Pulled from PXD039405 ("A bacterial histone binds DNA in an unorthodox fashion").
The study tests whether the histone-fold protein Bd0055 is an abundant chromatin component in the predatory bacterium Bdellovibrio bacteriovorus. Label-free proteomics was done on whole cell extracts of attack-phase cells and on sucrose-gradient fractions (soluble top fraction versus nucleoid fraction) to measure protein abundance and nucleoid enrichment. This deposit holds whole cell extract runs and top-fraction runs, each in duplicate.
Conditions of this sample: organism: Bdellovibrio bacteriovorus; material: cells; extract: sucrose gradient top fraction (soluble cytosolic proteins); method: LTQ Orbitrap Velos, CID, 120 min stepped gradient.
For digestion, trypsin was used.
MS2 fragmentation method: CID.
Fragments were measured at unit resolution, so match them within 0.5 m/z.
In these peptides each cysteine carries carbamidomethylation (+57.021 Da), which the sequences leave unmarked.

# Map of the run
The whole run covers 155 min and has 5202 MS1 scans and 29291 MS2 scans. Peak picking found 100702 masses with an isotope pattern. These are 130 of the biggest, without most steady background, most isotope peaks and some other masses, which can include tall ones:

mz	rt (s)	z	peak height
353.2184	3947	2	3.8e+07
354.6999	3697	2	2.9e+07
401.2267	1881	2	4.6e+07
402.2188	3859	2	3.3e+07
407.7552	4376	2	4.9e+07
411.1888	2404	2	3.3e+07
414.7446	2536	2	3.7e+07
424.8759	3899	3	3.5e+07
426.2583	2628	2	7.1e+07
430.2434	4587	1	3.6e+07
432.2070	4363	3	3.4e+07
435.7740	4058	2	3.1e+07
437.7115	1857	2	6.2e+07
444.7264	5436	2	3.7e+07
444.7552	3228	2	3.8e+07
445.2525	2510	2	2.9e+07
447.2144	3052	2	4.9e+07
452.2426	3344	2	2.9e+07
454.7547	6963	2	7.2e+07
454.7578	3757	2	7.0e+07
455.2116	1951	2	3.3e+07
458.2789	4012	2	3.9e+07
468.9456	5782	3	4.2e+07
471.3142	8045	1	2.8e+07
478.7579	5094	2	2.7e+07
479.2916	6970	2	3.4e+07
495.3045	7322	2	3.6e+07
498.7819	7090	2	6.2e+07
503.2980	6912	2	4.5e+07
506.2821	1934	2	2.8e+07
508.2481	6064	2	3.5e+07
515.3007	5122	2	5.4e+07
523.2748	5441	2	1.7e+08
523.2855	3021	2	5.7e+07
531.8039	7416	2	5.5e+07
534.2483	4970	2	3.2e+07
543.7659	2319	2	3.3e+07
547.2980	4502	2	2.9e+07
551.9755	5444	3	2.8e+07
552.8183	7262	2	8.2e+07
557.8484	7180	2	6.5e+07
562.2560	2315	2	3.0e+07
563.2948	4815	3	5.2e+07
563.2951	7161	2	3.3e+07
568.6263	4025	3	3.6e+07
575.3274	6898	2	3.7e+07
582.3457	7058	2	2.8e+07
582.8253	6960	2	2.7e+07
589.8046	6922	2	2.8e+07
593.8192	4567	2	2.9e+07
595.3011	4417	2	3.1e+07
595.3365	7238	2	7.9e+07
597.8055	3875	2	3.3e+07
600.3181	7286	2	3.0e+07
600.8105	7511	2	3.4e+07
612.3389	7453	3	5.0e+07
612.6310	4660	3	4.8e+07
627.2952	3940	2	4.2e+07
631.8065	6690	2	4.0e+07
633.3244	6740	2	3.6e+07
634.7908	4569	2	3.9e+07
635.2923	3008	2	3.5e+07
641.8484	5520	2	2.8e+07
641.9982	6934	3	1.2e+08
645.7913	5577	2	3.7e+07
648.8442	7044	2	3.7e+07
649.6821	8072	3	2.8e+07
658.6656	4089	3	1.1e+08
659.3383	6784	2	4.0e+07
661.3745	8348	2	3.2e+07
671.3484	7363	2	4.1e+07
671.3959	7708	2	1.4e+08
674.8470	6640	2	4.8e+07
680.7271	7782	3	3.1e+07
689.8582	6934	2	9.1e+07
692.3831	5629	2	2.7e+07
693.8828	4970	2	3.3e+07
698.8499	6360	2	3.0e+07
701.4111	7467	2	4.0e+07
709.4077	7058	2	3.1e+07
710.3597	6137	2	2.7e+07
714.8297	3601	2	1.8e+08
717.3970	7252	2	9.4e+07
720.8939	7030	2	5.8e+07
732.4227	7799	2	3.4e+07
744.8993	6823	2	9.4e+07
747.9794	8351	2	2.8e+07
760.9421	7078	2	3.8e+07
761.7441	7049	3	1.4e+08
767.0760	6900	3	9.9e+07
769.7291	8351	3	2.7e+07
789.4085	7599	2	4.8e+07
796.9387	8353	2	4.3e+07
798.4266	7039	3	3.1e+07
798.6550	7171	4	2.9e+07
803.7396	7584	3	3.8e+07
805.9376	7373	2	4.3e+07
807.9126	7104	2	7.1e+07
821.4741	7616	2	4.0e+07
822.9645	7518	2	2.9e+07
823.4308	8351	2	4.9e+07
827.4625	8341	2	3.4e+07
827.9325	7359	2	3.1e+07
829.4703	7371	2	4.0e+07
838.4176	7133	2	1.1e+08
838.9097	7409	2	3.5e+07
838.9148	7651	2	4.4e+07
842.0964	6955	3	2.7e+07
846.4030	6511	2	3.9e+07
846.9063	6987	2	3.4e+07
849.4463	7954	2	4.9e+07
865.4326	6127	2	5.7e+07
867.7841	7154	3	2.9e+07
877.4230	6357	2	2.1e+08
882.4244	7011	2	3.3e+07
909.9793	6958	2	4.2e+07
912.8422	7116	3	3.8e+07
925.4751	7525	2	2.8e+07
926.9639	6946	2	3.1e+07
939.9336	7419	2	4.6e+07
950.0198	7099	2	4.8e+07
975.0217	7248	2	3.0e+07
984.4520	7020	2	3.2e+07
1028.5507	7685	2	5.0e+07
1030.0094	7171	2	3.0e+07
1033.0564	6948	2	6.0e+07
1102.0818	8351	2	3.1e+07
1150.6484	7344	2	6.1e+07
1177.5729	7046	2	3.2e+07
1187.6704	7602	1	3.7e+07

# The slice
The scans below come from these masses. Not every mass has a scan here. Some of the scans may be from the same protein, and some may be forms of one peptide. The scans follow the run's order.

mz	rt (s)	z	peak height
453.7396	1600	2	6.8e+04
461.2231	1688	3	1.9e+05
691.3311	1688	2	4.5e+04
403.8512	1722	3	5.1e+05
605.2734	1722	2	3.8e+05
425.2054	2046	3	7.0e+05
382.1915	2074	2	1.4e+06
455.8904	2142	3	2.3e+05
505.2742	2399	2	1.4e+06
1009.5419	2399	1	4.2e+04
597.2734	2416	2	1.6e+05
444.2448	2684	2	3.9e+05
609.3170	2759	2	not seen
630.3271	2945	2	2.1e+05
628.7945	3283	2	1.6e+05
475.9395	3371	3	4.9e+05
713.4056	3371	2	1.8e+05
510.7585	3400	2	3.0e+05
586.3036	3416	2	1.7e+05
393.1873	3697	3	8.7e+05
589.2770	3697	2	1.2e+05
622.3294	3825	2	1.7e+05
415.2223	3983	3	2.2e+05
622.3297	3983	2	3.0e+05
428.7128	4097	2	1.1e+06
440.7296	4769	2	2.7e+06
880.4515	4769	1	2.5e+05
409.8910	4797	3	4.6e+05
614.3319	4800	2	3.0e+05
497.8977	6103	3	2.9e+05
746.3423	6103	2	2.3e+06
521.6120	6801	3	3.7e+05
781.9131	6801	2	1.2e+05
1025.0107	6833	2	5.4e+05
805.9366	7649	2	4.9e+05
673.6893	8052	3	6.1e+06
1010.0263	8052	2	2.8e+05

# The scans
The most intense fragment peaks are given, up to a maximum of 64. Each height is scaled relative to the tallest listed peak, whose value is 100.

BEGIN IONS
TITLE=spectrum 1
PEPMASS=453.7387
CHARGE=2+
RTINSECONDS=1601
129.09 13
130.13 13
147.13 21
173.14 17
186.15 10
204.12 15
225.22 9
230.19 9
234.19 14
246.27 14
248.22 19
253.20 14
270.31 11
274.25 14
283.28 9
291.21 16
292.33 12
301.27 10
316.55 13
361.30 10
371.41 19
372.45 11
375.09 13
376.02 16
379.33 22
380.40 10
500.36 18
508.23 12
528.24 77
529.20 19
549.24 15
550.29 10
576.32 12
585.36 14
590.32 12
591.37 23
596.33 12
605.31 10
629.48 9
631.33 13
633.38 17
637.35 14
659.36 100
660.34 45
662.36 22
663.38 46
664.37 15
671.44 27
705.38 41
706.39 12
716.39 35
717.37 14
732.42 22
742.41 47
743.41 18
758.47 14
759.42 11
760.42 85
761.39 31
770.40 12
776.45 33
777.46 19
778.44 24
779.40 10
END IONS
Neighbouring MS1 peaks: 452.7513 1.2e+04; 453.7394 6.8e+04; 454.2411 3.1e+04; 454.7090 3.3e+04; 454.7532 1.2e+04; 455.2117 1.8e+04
Peaks accounted for:
y1: 147.13
y2: 248.22
y3: 379.33
y4: 508.23
y5: 637.35
b2: 270.31
b4: 528.24
b5: 659.36
b6: 760.42
y1-H2O: 129.09
y2-H2O: 230.19
b2-NH3: 253.20
b6-H2O: 742.41
b4 iso1: 529.20
b5 iso1: 660.34
b6 iso1: 761.39
Candidate: IREEMTK (85%)

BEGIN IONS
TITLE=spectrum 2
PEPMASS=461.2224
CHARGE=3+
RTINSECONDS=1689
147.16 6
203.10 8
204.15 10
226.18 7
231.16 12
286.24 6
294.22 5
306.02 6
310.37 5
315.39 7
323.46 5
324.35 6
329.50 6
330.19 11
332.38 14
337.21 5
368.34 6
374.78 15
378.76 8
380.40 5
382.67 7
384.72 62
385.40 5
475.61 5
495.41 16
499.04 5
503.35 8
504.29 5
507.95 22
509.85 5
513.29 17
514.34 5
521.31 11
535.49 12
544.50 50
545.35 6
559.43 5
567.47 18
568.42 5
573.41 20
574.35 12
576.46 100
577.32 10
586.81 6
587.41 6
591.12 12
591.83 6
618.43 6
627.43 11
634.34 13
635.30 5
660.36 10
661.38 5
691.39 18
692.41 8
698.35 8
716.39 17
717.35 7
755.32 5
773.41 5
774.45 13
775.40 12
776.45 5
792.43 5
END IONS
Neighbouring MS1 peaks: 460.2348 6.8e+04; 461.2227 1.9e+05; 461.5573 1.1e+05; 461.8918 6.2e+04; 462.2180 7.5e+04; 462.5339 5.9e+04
Peaks accounted for:
y1: 147.16
y2: 294.22
y4: 521.31
y5: 634.34
y9 2+: 507.95
y10 2+: 576.46
y10 3+: 384.72
b2: 231.16
b7 2+: 374.78
b9 2+: 495.41
b10 2+: 544.50
b11 2+: 618.43
y4-H2O: 503.35
y10-H2O 2+: 567.47
a2: 203.10
y6 or b6: 691.39
y5 iso1: 635.30
Candidate: TEHADHGLQVM[Oxidation]K (99%)

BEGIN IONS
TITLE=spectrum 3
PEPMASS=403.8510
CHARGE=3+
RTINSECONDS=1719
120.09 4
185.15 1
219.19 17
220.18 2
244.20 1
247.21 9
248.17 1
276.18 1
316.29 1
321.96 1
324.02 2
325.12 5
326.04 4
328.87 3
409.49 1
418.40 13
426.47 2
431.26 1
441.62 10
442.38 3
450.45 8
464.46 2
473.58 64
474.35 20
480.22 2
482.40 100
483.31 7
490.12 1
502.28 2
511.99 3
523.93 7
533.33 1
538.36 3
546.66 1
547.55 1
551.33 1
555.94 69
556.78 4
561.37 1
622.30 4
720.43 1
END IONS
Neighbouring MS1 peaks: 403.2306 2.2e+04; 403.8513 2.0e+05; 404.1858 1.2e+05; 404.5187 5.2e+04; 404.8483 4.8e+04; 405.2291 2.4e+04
Peaks accounted for:
y4: 502.28
y5 2+: 325.12
y7 2+: 418.40
y8 2+: 482.40
y9 2+: 555.94
b2: 247.21
a2: 219.19
imm(F): 120.09
Candidate: VFQDAM[Oxidation]AHM[Oxidation]K (99%)

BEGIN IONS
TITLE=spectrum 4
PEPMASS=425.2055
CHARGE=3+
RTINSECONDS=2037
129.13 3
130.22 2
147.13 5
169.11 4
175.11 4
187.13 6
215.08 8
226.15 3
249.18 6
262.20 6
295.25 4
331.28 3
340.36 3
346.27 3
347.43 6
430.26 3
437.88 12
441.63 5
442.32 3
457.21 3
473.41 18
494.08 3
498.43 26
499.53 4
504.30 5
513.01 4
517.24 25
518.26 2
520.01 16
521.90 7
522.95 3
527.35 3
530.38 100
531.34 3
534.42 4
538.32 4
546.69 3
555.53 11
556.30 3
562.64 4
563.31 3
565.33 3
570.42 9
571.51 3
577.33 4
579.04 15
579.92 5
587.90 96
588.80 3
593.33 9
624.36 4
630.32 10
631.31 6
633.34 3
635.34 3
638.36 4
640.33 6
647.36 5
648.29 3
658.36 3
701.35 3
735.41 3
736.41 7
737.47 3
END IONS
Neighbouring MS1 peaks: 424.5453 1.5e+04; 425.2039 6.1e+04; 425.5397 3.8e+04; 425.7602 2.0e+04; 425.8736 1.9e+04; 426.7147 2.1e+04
Peaks accounted for:
y1: 147.13
y3: 331.28
y4: 430.26
y7 2+: 437.88
y8 2+: 473.41
y9 2+: 530.38
y10 2+: 587.90
b2: 215.08
y10-H2O 2+: 579.04
b9-H2O 2+: 520.01
b10-H2O 2+: 555.53
a2: 187.13
Candidate: VDNACM[Oxidation]HVLAK (99%)

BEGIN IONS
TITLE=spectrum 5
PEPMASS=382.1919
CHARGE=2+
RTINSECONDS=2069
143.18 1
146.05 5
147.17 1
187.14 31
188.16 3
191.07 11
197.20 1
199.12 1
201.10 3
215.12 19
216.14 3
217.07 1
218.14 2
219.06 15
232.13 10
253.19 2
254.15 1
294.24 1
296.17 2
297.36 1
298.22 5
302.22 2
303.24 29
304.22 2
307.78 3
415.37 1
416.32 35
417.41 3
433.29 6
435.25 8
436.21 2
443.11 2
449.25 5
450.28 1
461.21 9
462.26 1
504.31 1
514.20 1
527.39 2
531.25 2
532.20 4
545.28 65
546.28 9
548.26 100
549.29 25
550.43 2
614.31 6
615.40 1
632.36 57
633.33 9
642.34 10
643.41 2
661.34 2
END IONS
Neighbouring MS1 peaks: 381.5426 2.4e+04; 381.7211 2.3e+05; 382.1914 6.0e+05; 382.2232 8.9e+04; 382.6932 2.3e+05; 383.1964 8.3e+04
Peaks accounted for:
y2: 232.13
y3: 303.24
y4: 416.32
y5: 545.28
y6: 632.36
b2: 219.06
b4: 461.21
b5: 532.20
y2-NH3: 215.12
y6-H2O: 614.31
y6-H2O 2+: 307.78
b2-H2O: 201.10
a2: 191.07
a4: 433.29
y4 iso1: 417.41
b4 iso1: 462.26
y5 iso1: 546.28
y6-H2O iso1: 615.40
y6 iso1: 633.33
Candidate: MSEIAGR (99%)

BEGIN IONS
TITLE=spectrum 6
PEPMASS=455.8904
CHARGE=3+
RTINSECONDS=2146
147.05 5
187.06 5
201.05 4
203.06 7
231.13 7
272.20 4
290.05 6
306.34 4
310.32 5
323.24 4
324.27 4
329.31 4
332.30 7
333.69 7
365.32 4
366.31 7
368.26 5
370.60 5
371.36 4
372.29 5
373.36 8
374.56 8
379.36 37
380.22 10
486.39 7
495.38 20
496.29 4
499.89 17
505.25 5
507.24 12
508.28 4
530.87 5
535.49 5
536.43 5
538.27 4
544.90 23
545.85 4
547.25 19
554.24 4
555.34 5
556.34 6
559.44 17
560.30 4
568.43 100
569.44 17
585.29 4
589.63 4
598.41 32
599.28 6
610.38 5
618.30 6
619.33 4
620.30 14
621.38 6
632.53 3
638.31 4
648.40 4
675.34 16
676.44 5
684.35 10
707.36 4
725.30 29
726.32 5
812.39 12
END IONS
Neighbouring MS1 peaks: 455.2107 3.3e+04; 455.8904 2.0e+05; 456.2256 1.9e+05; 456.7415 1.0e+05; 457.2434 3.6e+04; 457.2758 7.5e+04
Against scan 2, the neutral mass is about 16.00 Da lighter. The peaks in common include that scan's b2, b9 2+, b10 2+ and y1. Moved by the same mass, divided by the ion's charge: that scan's y4 to 505.25, y5 to 618.30, y9 2+ to 499.89, y10 2+ to 568.43, y10 3+ to 379.36.
Peaks accounted for:
y1: 147.05
y4: 505.25
y5: 618.30
y6: 675.34
y7: 812.39
y9 2+: 499.89
y10 2+: 568.43
y10 3+: 379.36
b2: 231.13
b3: 368.26
b5: 554.24
b9 2+: 495.38
b10 2+: 544.90
y10-H2O 2+: 559.44
a2: 203.06
y6 iso1: 676.44
Candidate: TEHADHGLQVMK (99%)

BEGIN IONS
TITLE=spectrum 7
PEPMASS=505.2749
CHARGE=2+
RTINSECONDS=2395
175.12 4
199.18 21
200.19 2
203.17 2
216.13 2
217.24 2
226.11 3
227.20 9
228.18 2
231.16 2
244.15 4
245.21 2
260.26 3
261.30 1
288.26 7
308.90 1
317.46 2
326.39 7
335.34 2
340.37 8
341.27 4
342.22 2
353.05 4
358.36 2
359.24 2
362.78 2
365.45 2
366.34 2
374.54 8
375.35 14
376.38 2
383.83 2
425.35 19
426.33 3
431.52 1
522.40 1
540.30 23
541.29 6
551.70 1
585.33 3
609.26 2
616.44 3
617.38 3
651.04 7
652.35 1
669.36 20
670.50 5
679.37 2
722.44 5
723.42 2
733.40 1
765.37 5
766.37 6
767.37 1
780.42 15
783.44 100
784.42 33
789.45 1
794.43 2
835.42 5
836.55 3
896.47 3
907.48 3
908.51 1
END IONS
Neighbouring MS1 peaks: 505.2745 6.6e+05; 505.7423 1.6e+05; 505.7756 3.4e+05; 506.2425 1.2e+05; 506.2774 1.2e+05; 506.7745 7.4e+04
Peaks accounted for:
y1: 175.12
y2: 288.26
y3: 425.35
y4: 540.30
y5: 669.36
y6: 783.44
y7: 896.47
b2: 227.20
b3: 341.27
b5: 585.33
b6: 722.44
b7: 835.42
y6-H2O: 765.37
y6-NH3: 766.37
a2: 199.18
y3 iso1: 426.33
y4 iso1: 541.29
y5 iso1: 670.50
b6 iso1: 723.42
y6-NH3 iso1: 767.37
y6 iso1: 784.42
b7 iso1: 836.55
Candidate: LINEDHIR (99%)

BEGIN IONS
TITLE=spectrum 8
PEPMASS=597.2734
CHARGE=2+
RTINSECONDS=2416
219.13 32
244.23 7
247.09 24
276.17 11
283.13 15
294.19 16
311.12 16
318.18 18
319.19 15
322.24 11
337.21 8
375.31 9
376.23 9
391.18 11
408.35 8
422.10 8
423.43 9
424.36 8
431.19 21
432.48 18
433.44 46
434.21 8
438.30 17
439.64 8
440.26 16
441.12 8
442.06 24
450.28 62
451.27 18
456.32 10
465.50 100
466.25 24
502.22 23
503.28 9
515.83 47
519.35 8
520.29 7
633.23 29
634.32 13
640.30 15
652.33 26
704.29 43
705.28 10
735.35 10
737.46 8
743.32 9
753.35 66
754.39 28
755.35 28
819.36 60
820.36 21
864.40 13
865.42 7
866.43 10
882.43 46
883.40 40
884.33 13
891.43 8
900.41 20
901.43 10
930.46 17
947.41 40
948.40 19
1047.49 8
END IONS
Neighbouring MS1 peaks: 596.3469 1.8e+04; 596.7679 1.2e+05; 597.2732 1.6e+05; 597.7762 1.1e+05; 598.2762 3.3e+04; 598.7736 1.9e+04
Peaks accounted for:
y2: 294.19
y3: 431.19
y4: 502.22
y5: 633.23
y6: 704.29
y7: 819.36
y8: 947.41
b2: 247.09
b3: 375.31
b8: 900.41
b9: 1047.49
y2-H2O: 276.17
b8-H2O: 882.43
a2: 219.13
a7: 735.35
y4 iso1: 503.28
y5 iso1: 634.32
y6 iso1: 705.28
y7 iso1: 820.36
b8 iso1: 901.43
y8 iso1: 948.40
Candidate: VFQDAMAHM[Oxidation]K (99%)

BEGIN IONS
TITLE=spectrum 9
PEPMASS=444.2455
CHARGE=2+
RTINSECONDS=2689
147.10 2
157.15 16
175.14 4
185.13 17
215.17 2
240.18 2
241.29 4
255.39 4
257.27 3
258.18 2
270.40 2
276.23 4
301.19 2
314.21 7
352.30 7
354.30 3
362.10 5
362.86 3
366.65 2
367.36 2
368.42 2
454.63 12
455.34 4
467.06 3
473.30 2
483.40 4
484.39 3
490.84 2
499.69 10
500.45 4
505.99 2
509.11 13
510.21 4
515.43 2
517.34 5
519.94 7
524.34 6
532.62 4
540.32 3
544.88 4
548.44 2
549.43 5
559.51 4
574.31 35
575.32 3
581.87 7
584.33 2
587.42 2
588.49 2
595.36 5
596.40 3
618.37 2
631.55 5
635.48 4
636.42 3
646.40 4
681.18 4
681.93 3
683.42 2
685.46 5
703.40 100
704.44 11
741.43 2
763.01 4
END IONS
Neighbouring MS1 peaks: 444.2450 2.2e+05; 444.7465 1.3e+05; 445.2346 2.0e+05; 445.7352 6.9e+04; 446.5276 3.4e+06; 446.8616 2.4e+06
Peaks accounted for:
y1: 147.10
y2: 276.23
y4: 517.34
y5: 574.31
y6: 703.40
b2: 185.13
b3: 314.21
b7: 741.43
y6-H2O: 685.46
b6-NH3: 595.36
a2: 157.15
y5 iso1: 575.32
y6 iso1: 704.44
Candidate: AIEGLQEK (99%)

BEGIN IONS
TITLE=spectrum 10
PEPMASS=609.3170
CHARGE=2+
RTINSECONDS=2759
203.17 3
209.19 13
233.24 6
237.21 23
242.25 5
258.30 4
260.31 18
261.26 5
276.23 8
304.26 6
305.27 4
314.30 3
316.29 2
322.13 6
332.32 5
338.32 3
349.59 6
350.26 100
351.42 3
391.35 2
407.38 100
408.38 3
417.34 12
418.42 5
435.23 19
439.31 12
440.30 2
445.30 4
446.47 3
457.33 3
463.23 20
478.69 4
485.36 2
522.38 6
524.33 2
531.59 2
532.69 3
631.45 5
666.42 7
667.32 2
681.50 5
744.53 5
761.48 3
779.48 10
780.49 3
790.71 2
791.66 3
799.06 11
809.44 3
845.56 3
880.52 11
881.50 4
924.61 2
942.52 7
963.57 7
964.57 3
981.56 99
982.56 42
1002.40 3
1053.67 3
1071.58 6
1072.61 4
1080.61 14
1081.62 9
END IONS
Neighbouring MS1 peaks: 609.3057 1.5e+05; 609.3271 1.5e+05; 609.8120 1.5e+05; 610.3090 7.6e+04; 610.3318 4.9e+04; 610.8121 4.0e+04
Peaks accounted for:
y2: 276.23
y3: 439.31
y5: 681.50
y6: 809.44
y7: 880.52
y8: 981.56
y9: 1080.61
b2: 237.21
b3: 338.32
b6: 666.42
b7: 779.48
b8: 942.52
b9: 1071.58
y2-H2O: 258.30
y8-H2O: 963.57
b4-H2O: 391.35
b5-H2O 2+: 260.31
b7-H2O: 761.48
b8-H2O: 924.61
a2: 209.19
y3 iso1: 440.30
b6 iso1: 667.32
b7 iso1: 780.49
y7 iso1: 881.50
y8 iso1: 982.56
b9 iso1: 1072.61
y9 iso1: 1081.62
Candidate: HVTAQELYEK (90%)

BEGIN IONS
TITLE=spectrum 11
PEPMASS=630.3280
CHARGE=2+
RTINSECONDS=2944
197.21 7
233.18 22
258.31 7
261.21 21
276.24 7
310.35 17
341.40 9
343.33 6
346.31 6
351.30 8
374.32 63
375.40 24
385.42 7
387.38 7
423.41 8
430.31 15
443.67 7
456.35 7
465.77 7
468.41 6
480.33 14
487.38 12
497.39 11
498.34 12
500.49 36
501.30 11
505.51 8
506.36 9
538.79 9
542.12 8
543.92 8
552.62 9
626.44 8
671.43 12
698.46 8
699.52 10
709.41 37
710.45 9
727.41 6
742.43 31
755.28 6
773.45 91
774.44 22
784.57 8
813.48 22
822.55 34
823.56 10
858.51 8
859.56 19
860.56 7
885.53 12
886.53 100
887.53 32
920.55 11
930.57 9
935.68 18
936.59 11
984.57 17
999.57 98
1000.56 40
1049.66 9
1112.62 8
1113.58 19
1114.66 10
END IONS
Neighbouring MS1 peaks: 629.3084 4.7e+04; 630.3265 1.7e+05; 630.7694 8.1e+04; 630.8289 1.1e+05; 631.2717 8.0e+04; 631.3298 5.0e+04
Peaks accounted for:
y2: 276.24
y6: 626.44
y7: 773.45
y7 2+: 387.38
y8: 886.53
y9: 999.57
y9 2+: 500.49
y10: 1112.62
b2: 261.21
b3: 374.32
b4: 487.38
b8: 885.53
b9: 984.57
b10: 1113.58
y2-H2O: 258.31
y7-H2O: 755.28
a2: 233.18
a3: 346.31
y7 iso1: 774.44
y8 iso1: 887.53
y9 iso1: 1000.56
b10 iso1: 1114.66
Candidate: M[Oxidation]ILLM[Oxidation]GGHVEK (99%)

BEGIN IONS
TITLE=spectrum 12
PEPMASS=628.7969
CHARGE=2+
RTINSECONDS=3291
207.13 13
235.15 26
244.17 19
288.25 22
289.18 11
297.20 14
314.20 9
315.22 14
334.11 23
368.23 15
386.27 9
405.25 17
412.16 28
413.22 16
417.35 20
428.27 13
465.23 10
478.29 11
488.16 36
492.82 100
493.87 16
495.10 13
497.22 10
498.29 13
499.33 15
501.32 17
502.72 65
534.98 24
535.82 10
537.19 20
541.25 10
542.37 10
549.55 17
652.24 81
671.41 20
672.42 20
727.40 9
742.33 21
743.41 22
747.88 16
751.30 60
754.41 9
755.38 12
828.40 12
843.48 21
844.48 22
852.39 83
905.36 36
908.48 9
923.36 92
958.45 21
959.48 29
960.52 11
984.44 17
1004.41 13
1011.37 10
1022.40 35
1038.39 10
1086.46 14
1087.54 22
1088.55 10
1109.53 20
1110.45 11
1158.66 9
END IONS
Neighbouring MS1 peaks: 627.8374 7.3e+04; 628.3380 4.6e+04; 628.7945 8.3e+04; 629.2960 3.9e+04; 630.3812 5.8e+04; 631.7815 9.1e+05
Peaks accounted for:
y4: 537.19
y5: 652.24
y6: 751.30
y7: 852.39
y8: 923.36
y9: 1022.40
b2: 235.15
b3: 334.11
b4: 405.25
y9-H2O: 1004.41
y9-H2O 2+: 502.72
b5-H2O: 488.16
a2: 207.13
Candidate: AYVATVDTCEK (99%)

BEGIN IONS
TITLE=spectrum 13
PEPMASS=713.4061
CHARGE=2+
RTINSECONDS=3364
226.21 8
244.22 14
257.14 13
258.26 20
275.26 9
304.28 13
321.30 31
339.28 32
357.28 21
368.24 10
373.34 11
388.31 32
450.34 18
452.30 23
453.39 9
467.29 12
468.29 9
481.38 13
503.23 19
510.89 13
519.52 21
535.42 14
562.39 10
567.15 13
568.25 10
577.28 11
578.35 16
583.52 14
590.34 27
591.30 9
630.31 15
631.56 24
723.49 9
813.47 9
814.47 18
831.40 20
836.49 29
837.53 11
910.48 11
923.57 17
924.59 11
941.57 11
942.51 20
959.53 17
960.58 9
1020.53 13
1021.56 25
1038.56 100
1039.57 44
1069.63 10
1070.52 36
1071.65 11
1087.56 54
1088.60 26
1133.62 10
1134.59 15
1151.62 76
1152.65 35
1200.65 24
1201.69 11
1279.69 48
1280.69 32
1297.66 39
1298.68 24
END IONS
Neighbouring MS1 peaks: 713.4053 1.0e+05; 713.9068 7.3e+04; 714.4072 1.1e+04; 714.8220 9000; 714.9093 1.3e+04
Peaks accounted for:
y2: 275.26
y3: 388.31
y4: 503.23
y5: 590.34
y7: 831.40
y8: 959.53
y9: 1087.56
y10: 1200.65
y11: 1297.66
b2: 226.21
b3: 339.28
b4: 467.29
b6: 723.49
b7: 836.49
b8: 923.57
b9: 1038.56
b10: 1151.62
b11: 1279.69
y2-H2O: 257.14
y7-H2O: 813.47
y7-NH3: 814.47
y8-NH3: 942.51
y9-NH3: 1070.52
b3-H2O: 321.30
b4-NH3: 450.34
b5-H2O: 577.28
b5-NH3: 578.35
b9-H2O: 1020.53
b9-NH3: 1021.56
b10-H2O: 1133.62
b10-NH3: 1134.59
y5 iso1: 591.30
b7 iso1: 837.53
b8 iso1: 924.59
y8 iso1: 960.58
b9 iso1: 1039.57
y9-NH3 iso1: 1071.65
y9 iso1: 1088.60
b10 iso1: 1152.65
y10 iso1: 1201.69
b11 iso1: 1280.69
y11 iso1: 1298.68
Candidate: KPIQQQLSDIQK (99%)

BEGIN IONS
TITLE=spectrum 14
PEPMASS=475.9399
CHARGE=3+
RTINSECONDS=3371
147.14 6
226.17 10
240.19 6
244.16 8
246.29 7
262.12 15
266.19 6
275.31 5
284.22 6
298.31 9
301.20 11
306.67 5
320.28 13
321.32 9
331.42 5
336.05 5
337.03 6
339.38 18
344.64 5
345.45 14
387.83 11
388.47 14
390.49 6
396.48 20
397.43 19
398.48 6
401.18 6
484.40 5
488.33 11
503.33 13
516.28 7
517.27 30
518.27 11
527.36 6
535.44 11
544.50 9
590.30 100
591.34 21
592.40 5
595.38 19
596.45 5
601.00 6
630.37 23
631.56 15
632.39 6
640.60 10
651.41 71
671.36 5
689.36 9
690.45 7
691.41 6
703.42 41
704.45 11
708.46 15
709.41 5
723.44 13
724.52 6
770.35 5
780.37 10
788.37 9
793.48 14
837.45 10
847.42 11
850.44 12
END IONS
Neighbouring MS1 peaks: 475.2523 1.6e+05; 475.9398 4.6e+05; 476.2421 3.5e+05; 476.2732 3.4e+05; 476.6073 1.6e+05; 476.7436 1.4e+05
Same neutral mass as scan 13, in a different charge state and at about the same time. The peaks in common include that scan's b2, b3, b6, y2, y4 and y5.
Peaks accounted for:
y1: 147.14
y2: 275.31
y4: 503.33
y5: 590.30
y6: 703.42
y9 2+: 544.50
y10 2+: 601.00
b2: 226.17
b3: 339.38
b5: 595.38
b5 2+: 298.31
b6: 723.44
y9-H2O 2+: 535.44
b11 2+ or y11-H2O 2+: 640.60
y5 iso1: 591.34
b5 iso1: 596.45
y6 iso1: 704.45
b6 iso1: 724.52
Candidate: KPIQQQLSDIQK (99%)

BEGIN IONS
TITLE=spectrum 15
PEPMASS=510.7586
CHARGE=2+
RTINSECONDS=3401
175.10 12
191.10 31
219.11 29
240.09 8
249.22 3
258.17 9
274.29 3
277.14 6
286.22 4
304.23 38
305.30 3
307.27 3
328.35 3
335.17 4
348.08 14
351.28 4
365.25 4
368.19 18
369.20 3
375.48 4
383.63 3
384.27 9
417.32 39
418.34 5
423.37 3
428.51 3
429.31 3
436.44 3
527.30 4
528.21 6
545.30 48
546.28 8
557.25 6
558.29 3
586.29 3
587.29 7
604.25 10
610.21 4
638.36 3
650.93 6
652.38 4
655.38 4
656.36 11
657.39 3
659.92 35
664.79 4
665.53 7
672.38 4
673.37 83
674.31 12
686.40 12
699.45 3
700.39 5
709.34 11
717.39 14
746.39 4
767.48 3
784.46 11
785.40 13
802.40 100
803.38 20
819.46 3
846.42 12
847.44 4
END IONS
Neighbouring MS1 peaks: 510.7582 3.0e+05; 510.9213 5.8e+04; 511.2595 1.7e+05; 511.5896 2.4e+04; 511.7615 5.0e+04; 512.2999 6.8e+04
Peaks accounted for:
y1: 175.10
y2: 304.23
y3: 417.32
y4: 545.30
y5: 673.37
y6: 802.40
b2: 219.11
b3: 348.08
b5: 604.25
b6: 717.39
b7: 846.42
y2-H2O: 286.22
y4-H2O: 527.30
y5-H2O: 655.38
y5-NH3: 656.36
y6-H2O: 784.46
y6-NH3: 785.40
b5-H2O: 586.29
b5-NH3: 587.29
b6-NH3: 700.39
a2: 191.10
y3 iso1: 418.34
y4 iso1: 546.28
y5-NH3 iso1: 657.39
y5 iso1: 674.31
y6 iso1: 803.38
b7 iso1: 847.44
Candidate: AFEQQLER (99%)

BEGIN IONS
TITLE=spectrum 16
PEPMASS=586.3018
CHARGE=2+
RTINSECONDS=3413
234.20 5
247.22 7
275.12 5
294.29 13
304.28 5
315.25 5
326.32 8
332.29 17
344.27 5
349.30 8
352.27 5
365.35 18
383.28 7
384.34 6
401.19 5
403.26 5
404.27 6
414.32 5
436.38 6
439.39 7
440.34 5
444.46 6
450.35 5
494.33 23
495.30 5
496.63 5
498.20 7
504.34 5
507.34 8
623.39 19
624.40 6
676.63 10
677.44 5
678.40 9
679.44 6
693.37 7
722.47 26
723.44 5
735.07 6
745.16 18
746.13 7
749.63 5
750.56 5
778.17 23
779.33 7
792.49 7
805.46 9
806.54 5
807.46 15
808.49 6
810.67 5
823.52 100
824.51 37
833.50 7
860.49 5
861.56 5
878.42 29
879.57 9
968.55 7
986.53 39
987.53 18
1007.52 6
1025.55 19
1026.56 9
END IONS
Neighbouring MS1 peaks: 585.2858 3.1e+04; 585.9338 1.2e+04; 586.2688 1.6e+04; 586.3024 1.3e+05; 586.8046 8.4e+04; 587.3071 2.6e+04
Peaks accounted for: no ion series assigned
Candidate: no reliable match

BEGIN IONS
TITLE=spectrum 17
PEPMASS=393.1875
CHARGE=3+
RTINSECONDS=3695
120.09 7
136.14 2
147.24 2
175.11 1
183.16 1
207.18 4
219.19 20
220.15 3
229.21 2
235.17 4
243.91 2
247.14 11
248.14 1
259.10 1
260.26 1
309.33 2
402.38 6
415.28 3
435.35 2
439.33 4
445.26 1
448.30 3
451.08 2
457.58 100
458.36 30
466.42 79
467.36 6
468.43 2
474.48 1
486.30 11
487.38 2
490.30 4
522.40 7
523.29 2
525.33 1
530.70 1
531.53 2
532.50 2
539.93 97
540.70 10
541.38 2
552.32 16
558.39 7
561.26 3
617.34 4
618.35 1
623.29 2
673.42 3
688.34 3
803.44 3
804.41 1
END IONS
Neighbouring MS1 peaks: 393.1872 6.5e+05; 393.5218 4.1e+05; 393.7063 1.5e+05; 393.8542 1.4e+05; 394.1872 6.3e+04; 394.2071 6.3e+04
Against scan 8, this peptide measures about 15.99 Da lighter. Recurring here: that scan's b2. Shifted by that mass: scan 8's y3 to 415.28, y4 to 486.30, y5 to 617.34, y6 to 688.34, y7 to 803.44.
Peaks accounted for:
y3: 415.28
y4: 486.30
y4 2+: 243.91
y5: 617.34
y5 2+: 309.33
y6: 688.34
y7: 803.44
y7 2+: 402.38
y8 2+: 466.42
y9 2+: 539.93
b2: 247.14
b4: 490.30
b5: 561.26
a2: 219.19
imm(F): 120.09
y4 iso1: 487.38
y5 iso1: 618.35
y7 iso1: 804.41
Candidate: VFQDAMAHMK (99%)

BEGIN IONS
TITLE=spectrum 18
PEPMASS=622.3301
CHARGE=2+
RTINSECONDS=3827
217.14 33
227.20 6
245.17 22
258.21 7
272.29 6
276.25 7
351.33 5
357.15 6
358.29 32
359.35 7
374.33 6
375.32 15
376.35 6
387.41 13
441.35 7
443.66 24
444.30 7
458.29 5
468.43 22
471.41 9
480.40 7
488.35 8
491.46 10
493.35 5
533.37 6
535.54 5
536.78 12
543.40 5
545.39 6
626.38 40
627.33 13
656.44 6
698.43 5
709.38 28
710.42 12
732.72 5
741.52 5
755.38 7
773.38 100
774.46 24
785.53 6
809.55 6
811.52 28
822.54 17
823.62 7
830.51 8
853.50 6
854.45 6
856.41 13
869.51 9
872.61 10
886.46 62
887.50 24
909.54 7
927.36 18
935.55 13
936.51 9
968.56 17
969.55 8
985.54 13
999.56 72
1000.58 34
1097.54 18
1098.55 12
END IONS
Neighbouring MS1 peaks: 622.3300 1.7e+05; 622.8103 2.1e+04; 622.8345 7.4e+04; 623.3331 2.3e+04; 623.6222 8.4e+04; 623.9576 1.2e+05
Against scan 11, the neutral mass is about 16.00 Da lighter. Recurring here: that scan's y2, y6, y7, y7 2+, y8 and y9. Shifted by that mass: scan 11's b2 to 245.17, b3 to 358.29, b4 to 471.41, b8 to 869.51, b9 to 968.56.
Peaks accounted for:
y2: 276.25
y3: 375.32
y6: 626.38
y7: 773.38
y7 2+: 387.41
y8: 886.46
y8 2+: 443.66
y9: 999.56
b2: 245.17
b3: 358.29
b4: 471.41
b8: 869.51
b9: 968.56
b10: 1097.54
y2-H2O: 258.21
y3-H2O: 357.15
y7-H2O: 755.38
y9-H2O 2+: 491.46
b2-H2O: 227.20
a2: 217.14
b3 iso1: 359.35
y6 iso1: 627.33
y7 iso1: 774.46
y8 iso1: 887.50
b9 iso1: 969.55
y9 iso1: 1000.58
b10 iso1: 1098.55
Candidate: MILLM[Oxidation]GGHVEK (99%)

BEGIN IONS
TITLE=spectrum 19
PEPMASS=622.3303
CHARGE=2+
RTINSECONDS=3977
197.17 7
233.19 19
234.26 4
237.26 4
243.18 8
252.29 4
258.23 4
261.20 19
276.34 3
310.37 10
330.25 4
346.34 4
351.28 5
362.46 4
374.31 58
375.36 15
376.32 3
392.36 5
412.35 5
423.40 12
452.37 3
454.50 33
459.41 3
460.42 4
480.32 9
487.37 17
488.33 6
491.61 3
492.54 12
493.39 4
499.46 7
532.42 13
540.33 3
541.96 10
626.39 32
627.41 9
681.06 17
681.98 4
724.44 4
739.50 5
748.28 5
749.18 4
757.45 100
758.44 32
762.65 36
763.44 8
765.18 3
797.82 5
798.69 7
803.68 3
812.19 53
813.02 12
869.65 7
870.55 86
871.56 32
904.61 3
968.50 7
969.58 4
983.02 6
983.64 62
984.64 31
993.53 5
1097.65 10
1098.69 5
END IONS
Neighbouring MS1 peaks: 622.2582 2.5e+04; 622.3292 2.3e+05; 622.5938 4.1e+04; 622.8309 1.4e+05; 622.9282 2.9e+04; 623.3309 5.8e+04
The same precursor as scan 18, but 3 min later. A modification may sit on another residue here, which would move the fragments between the two sites. Shared peaks include that scan's b8, b9, b10, y2, y3 and y6.
Peaks accounted for:
y2: 276.34
y3: 375.36
y6: 626.39
y7: 757.45
y8: 870.55
y9: 983.64
y9 2+: 492.54
b2: 261.20
b3: 374.31
b4: 487.37
b8: 869.65
b9: 968.50
b10: 1097.65
y2-H2O: 258.23
y7-H2O: 739.50
b2-H2O: 243.18
a2: 233.19
a3: 346.34
a4: 459.41
y3 iso1: 376.32
b4 iso1: 488.33
y6 iso1: 627.41
y7 iso1: 758.44
y8 iso1: 871.56
b9 iso1: 969.58
y9 iso1: 984.64
b10 iso1: 1098.69
Candidate: M[Oxidation]ILLMGGHVEK (99%)

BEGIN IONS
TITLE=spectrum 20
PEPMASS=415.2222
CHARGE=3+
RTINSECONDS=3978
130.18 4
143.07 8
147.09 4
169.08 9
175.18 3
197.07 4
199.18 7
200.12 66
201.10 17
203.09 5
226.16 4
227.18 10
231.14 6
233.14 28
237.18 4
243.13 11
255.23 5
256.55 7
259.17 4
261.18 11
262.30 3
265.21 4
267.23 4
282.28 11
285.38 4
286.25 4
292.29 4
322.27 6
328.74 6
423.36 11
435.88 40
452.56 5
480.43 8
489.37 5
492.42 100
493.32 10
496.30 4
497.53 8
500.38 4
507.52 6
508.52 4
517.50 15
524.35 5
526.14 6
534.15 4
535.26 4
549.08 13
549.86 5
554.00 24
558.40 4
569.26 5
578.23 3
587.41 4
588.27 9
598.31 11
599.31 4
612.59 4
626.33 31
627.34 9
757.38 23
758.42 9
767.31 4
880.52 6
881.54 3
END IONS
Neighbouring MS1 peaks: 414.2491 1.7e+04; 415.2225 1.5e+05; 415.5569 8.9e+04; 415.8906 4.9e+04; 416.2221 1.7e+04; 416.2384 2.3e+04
The same neutral mass as scan 19, at another charge and at about the same time. Shared peaks include scan 19's b2, y6, y7 and y9 2+.
Peaks accounted for:
y1: 147.09
y5: 569.26
y6: 626.33
y7: 757.38
y8 2+: 435.88
y9 2+: 492.42
y10 2+: 549.08
b2: 261.18
y2-NH3: 259.17
b2-H2O: 243.13
a2: 233.14
y6 iso1: 627.34
y7 iso1: 758.42
Candidate: M[Oxidation]ILLMGGHVEK (99%)

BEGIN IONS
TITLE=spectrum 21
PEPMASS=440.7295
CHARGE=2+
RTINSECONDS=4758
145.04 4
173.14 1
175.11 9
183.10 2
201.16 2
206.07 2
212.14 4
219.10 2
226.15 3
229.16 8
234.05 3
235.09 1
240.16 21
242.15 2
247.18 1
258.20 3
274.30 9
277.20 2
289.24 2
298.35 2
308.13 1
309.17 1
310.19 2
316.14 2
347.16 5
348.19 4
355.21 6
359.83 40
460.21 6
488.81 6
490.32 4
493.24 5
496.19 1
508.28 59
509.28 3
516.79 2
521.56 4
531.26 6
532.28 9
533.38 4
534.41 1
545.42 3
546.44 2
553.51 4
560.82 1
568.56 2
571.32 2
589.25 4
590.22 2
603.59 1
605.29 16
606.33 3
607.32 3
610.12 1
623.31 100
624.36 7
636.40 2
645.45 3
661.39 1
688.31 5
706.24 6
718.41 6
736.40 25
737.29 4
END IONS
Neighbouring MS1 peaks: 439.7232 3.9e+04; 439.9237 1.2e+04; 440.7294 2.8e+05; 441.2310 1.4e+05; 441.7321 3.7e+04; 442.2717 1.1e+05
Peaks accounted for:
y1: 175.11
y2: 274.30
y4: 508.28
y5: 623.31
y6: 736.40
b2: 145.04
b3: 258.20
b5: 460.21
b6: 607.32
b7: 706.24
y4-H2O: 490.32
y5-H2O: 605.29
y6-H2O: 718.41
y6-H2O 2+: 359.83
b3-H2O: 240.16
b4-H2O: 355.21
b6-H2O: 589.25
b7-H2O: 688.31
y4 iso1: 509.28
y5 iso1: 624.36
y6 iso1: 737.29
Candidate: GSLDSFVR (99%)

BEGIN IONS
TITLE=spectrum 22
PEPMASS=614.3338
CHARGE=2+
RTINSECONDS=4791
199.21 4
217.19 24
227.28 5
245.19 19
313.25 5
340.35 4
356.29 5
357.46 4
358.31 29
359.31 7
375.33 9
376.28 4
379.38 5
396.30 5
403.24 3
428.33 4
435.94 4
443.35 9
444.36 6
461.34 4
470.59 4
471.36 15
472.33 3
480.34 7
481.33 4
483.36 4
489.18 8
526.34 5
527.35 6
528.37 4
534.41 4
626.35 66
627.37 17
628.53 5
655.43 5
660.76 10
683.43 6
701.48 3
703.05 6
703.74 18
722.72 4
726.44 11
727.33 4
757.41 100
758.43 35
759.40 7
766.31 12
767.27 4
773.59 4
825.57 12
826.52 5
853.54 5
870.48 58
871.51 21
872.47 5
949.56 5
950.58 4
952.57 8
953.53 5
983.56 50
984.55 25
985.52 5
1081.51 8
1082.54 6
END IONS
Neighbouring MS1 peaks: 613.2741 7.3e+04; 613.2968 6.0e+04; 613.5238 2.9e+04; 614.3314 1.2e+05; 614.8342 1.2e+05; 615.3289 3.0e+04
Compared with scan 20, the neutral mass is about 15.99 Da lighter. Shared peaks include that scan's y6 and y7. Shifted by that mass: scan 20's b2 to 245.19.
Peaks accounted for:
y3: 375.33
y6: 626.35
y7: 757.41
y7 2+: 379.38
y8: 870.48
y9: 983.56
b2: 245.19
b3: 358.31
b4: 471.36
b9: 952.57
b10: 1081.51
b2-H2O: 227.28
b3-H2O: 340.35
a2: 217.19
a4: 443.35
a8: 825.57
b3 iso1: 359.31
b4 iso1: 472.33
y6 iso1: 627.37
y7 iso1: 758.43
y8 iso1: 871.51
b9 iso1: 953.53
y9 iso1: 984.55
b10 iso1: 1082.54
Candidate: MILLMGGHVEK (99%)

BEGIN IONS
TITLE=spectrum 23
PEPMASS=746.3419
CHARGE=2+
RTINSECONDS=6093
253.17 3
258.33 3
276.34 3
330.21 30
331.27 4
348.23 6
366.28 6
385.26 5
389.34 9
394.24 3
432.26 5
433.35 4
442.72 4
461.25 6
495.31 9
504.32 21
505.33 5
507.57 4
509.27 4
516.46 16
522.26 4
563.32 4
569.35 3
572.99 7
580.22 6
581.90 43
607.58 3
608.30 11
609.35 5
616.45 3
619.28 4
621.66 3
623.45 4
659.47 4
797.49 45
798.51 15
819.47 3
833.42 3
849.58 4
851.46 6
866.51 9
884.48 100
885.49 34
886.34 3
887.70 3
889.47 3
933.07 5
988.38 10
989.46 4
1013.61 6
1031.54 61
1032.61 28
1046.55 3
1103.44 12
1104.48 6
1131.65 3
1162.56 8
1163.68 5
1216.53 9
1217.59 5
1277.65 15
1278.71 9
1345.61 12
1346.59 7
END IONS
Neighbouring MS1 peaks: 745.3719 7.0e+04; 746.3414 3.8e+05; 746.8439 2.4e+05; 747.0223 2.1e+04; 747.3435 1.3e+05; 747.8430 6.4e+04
Peaks accounted for:
y2: 276.34
y3: 389.34
y4: 504.32
y7: 797.49
y8: 884.48
y8 2+: 442.72
y9: 1031.54
y9 2+: 516.46
y10: 1162.56
y10 2+: 581.90
y11: 1277.65
b3: 330.21
b4: 461.25
b5: 608.30
b8: 851.46
b9: 988.38
b10: 1103.44
b11: 1216.53
b12: 1345.61
y5-H2O: 623.45
y8-H2O: 866.51
y9-H2O: 1013.61
b8-H2O: 833.42
a5: 580.22
y4 iso1: 505.33
b5 iso1: 609.35
y7 iso1: 798.51
y8 iso1: 885.49
b9 iso1: 989.46
y9 iso1: 1032.61
b10 iso1: 1104.48
y10 iso1: 1163.68
b11 iso1: 1217.59
y11 iso1: 1278.71
b12 iso1: 1346.59
Candidate: DVDMFSGVHDIEK (99%)

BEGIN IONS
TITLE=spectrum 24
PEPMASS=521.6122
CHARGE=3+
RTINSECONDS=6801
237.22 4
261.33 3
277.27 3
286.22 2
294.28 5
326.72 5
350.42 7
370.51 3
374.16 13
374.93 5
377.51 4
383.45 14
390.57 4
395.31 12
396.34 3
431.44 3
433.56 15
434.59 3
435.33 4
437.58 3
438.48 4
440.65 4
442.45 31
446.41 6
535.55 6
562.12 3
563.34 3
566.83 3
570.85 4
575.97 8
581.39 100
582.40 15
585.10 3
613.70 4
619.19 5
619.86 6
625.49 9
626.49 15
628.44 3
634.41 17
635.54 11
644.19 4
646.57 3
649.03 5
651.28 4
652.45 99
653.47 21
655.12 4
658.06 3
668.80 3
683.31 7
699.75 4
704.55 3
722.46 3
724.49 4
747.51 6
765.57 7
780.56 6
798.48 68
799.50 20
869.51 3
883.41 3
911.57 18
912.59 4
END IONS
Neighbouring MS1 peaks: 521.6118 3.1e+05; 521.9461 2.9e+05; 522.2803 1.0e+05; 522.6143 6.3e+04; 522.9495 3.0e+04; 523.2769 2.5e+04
Peaks accounted for:
y2: 294.28
y3: 395.31
y5: 581.39
y6: 652.45
y7: 765.57
y7 2+: 383.45
b2: 237.22
b3: 350.42
b7: 798.48
b8: 911.57
y2-NH3: 277.27
y6-H2O: 634.41
b11-H2O 2+: 575.97
b5 or b12-H2O 2+: 626.49
y3 iso1: 396.34
y5 iso1: 582.40
y6 iso1: 653.47
b7 iso1: 799.50
b8 iso1: 912.59
Candidate: VHIFEGDLASVTFK (99%)

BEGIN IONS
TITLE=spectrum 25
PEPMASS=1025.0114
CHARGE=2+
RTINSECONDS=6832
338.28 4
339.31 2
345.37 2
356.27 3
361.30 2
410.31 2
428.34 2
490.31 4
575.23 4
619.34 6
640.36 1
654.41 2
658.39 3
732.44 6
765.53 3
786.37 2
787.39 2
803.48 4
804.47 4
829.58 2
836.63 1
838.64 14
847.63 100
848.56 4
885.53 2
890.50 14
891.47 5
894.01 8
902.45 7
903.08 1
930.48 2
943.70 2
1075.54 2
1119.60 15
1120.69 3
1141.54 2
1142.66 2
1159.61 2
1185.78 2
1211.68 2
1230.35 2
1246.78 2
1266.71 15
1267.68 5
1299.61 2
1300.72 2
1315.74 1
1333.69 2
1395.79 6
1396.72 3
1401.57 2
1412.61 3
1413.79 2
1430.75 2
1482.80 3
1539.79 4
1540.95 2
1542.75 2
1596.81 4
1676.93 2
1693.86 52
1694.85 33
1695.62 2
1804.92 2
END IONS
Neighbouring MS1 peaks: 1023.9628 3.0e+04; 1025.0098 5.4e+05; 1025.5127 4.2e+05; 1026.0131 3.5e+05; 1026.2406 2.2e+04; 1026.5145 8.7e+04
Peaks accounted for:
y3: 361.30
y4: 490.31
y5: 619.34
y6: 732.44
y7: 803.48
y8: 890.50
y10: 1119.60
y11: 1266.71
y12: 1395.79
y13: 1482.80
y14: 1539.79
y15: 1596.81
y16: 1693.86
y16 2+: 847.63
b3: 356.27
b7: 654.41
b9: 930.48
b11: 1159.61
b14: 1430.75
y16-NH3: 1676.93
y16-H2O 2+: 838.64
b3-H2O: 338.28
b8-H2O: 765.53
b11-H2O: 1141.54
b11-NH3: 1142.66
b13-H2O: 1299.61
b14-H2O: 1412.61
b15-NH3: 1542.75
y8 iso1: 891.47
y10 iso1: 1120.69
y11 iso1: 1267.68
y12 iso1: 1396.72
y14 iso1: 1540.95
y16 iso1: 1694.85
Candidate: QVQPGGSEFTQSALEETLK (99%)

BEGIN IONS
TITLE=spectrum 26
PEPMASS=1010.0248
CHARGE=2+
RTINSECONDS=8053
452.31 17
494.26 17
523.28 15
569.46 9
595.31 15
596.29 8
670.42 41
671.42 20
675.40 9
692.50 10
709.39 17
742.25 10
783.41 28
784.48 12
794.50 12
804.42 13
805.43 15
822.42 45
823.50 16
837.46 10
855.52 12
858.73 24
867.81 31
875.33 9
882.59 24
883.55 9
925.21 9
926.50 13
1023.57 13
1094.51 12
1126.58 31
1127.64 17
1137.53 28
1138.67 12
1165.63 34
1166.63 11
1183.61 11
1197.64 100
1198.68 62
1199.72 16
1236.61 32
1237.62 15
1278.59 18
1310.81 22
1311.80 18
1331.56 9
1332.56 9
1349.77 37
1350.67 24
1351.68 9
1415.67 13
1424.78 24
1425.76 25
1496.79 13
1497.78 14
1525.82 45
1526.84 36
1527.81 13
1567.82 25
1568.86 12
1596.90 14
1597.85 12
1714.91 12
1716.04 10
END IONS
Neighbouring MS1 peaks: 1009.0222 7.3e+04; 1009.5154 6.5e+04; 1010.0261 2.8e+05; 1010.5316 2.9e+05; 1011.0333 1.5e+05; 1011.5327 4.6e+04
Peaks accounted for:
y4: 452.31
y5: 523.28
y6: 670.42
y7: 783.41
y8: 882.59
y10: 1126.58
y11: 1197.64
y12: 1310.81
y13: 1424.78
y14: 1525.82
y15: 1596.90
y16 2+: 867.81
y17 2+: 925.21
b5: 494.26
b6: 595.31
b7: 709.39
b8: 822.42
b11: 1137.53
b11 2+: 569.46
b12: 1236.61
b13: 1349.77
b13 2+: 675.40
b14: 1496.79
b15: 1567.82
b16: 1714.91
b8-H2O: 804.42
b8-NH3: 805.43
a8: 794.50
y6 iso1: 671.42
y7 iso1: 784.48
b8 iso1: 823.50
y8 iso1: 883.55
y10 iso1: 1127.64
b11 iso1: 1138.67
y11 iso1: 1198.68
b12 iso1: 1237.62
y12 iso1: 1311.80
b13 iso1: 1350.67
y13 iso1: 1425.76
b14 iso1: 1497.78
y14 iso1: 1526.84
b15 iso1: 1568.86
y15 iso1: 1597.85
b16 iso1: 1716.04
Candidate: LGDHATNIAEDVIFAFTGK (90%)

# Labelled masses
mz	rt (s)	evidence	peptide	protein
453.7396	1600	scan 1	IREEMTK	Poly A polymerase (Q6MM27)
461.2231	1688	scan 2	TEHADHGLQVM[Oxidation]K	Poly A polymerase (Q6MM27)
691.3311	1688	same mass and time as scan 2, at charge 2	TEHADHGLQVM[Oxidation]K	Poly A polymerase (Q6MM27)
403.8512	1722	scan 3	VFQDAM[Oxidation]AHM[Oxidation]K	phoU
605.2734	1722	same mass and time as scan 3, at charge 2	VFQDAM[Oxidation]AHM[Oxidation]K	phoU
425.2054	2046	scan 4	VDNACM[Oxidation]HVLAK	phoU
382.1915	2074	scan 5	MSEIAGR	phoU
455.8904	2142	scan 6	TEHADHGLQVMK	Poly A polymerase (Q6MM27)
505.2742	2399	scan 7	LINEDHIR	phoU
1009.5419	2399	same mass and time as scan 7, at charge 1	LINEDHIR	phoU
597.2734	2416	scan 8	VFQDAMAHM[Oxidation]K	phoU
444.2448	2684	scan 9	AIEGLQEK	fur
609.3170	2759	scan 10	HVTAQELYEK	fur
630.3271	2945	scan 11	M[Oxidation]ILLM[Oxidation]GGHVEK	phoU
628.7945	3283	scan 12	AYVATVDTCEK	ppx
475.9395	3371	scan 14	KPIQQQLSDIQK	phoU
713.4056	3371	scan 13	KPIQQQLSDIQK	phoU
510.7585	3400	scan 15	AFEQQLER	Poly A polymerase (Q6MM27)
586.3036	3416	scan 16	unlabelled	-
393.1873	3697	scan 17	VFQDAMAHMK	phoU
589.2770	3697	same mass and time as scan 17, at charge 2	VFQDAMAHMK	phoU
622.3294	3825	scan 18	MILLM[Oxidation]GGHVEK	phoU
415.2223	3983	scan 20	M[Oxidation]ILLMGGHVEK	phoU
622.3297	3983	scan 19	M[Oxidation]ILLMGGHVEK	phoU
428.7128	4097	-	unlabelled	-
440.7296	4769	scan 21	GSLDSFVR	phoU
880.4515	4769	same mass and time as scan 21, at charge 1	GSLDSFVR	phoU
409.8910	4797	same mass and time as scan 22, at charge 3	MILLMGGHVEK	phoU
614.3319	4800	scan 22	MILLMGGHVEK	phoU
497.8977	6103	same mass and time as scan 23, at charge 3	DVDMFSGVHDIEK	phoU
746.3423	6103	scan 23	DVDMFSGVHDIEK	phoU
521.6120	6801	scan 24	VHIFEGDLASVTFK	ppx
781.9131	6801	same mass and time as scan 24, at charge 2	VHIFEGDLASVTFK	ppx
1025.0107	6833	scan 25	QVQPGGSEFTQSALEETLK	ppx
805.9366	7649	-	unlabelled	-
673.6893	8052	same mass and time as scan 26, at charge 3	LGDHATNIAEDVIFAFTGK	phoU
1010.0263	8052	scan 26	LGDHATNIAEDVIFAFTGK	phoU

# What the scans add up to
- Scans 1, 2, 6 and 15: 3 peptides of Poly A polymerase (Bd1820, Q6MM27). These scans cover residues 201-207, 211-222 and 369-376 of its 397 residues.
- Scans 3, 4, 5, 7, 8, 11, 13, 14, 17, 18, 19, 20, 21, 22, 23 and 26: 9 peptides of Phosphate-specific transport system accessory protein PhoU (phoU, Q6MP49). These scans cover residues 18-28, 41-72, 114-132, 136-143, 166-175 and 197-215 of its 224 residues.
- Scans 9 and 10: 2 peptides of Ferric uptake regulation protein (fur, Q6MKF0). These scans cover residues 57-66 and 130-137 of its 165 residues.
- Scans 12, 24 and 25: 3 peptides of Ppx protein (ppx, Q6MMU8). These scans cover residues 36-46, 177-190 and 257-275 of its 329 residues.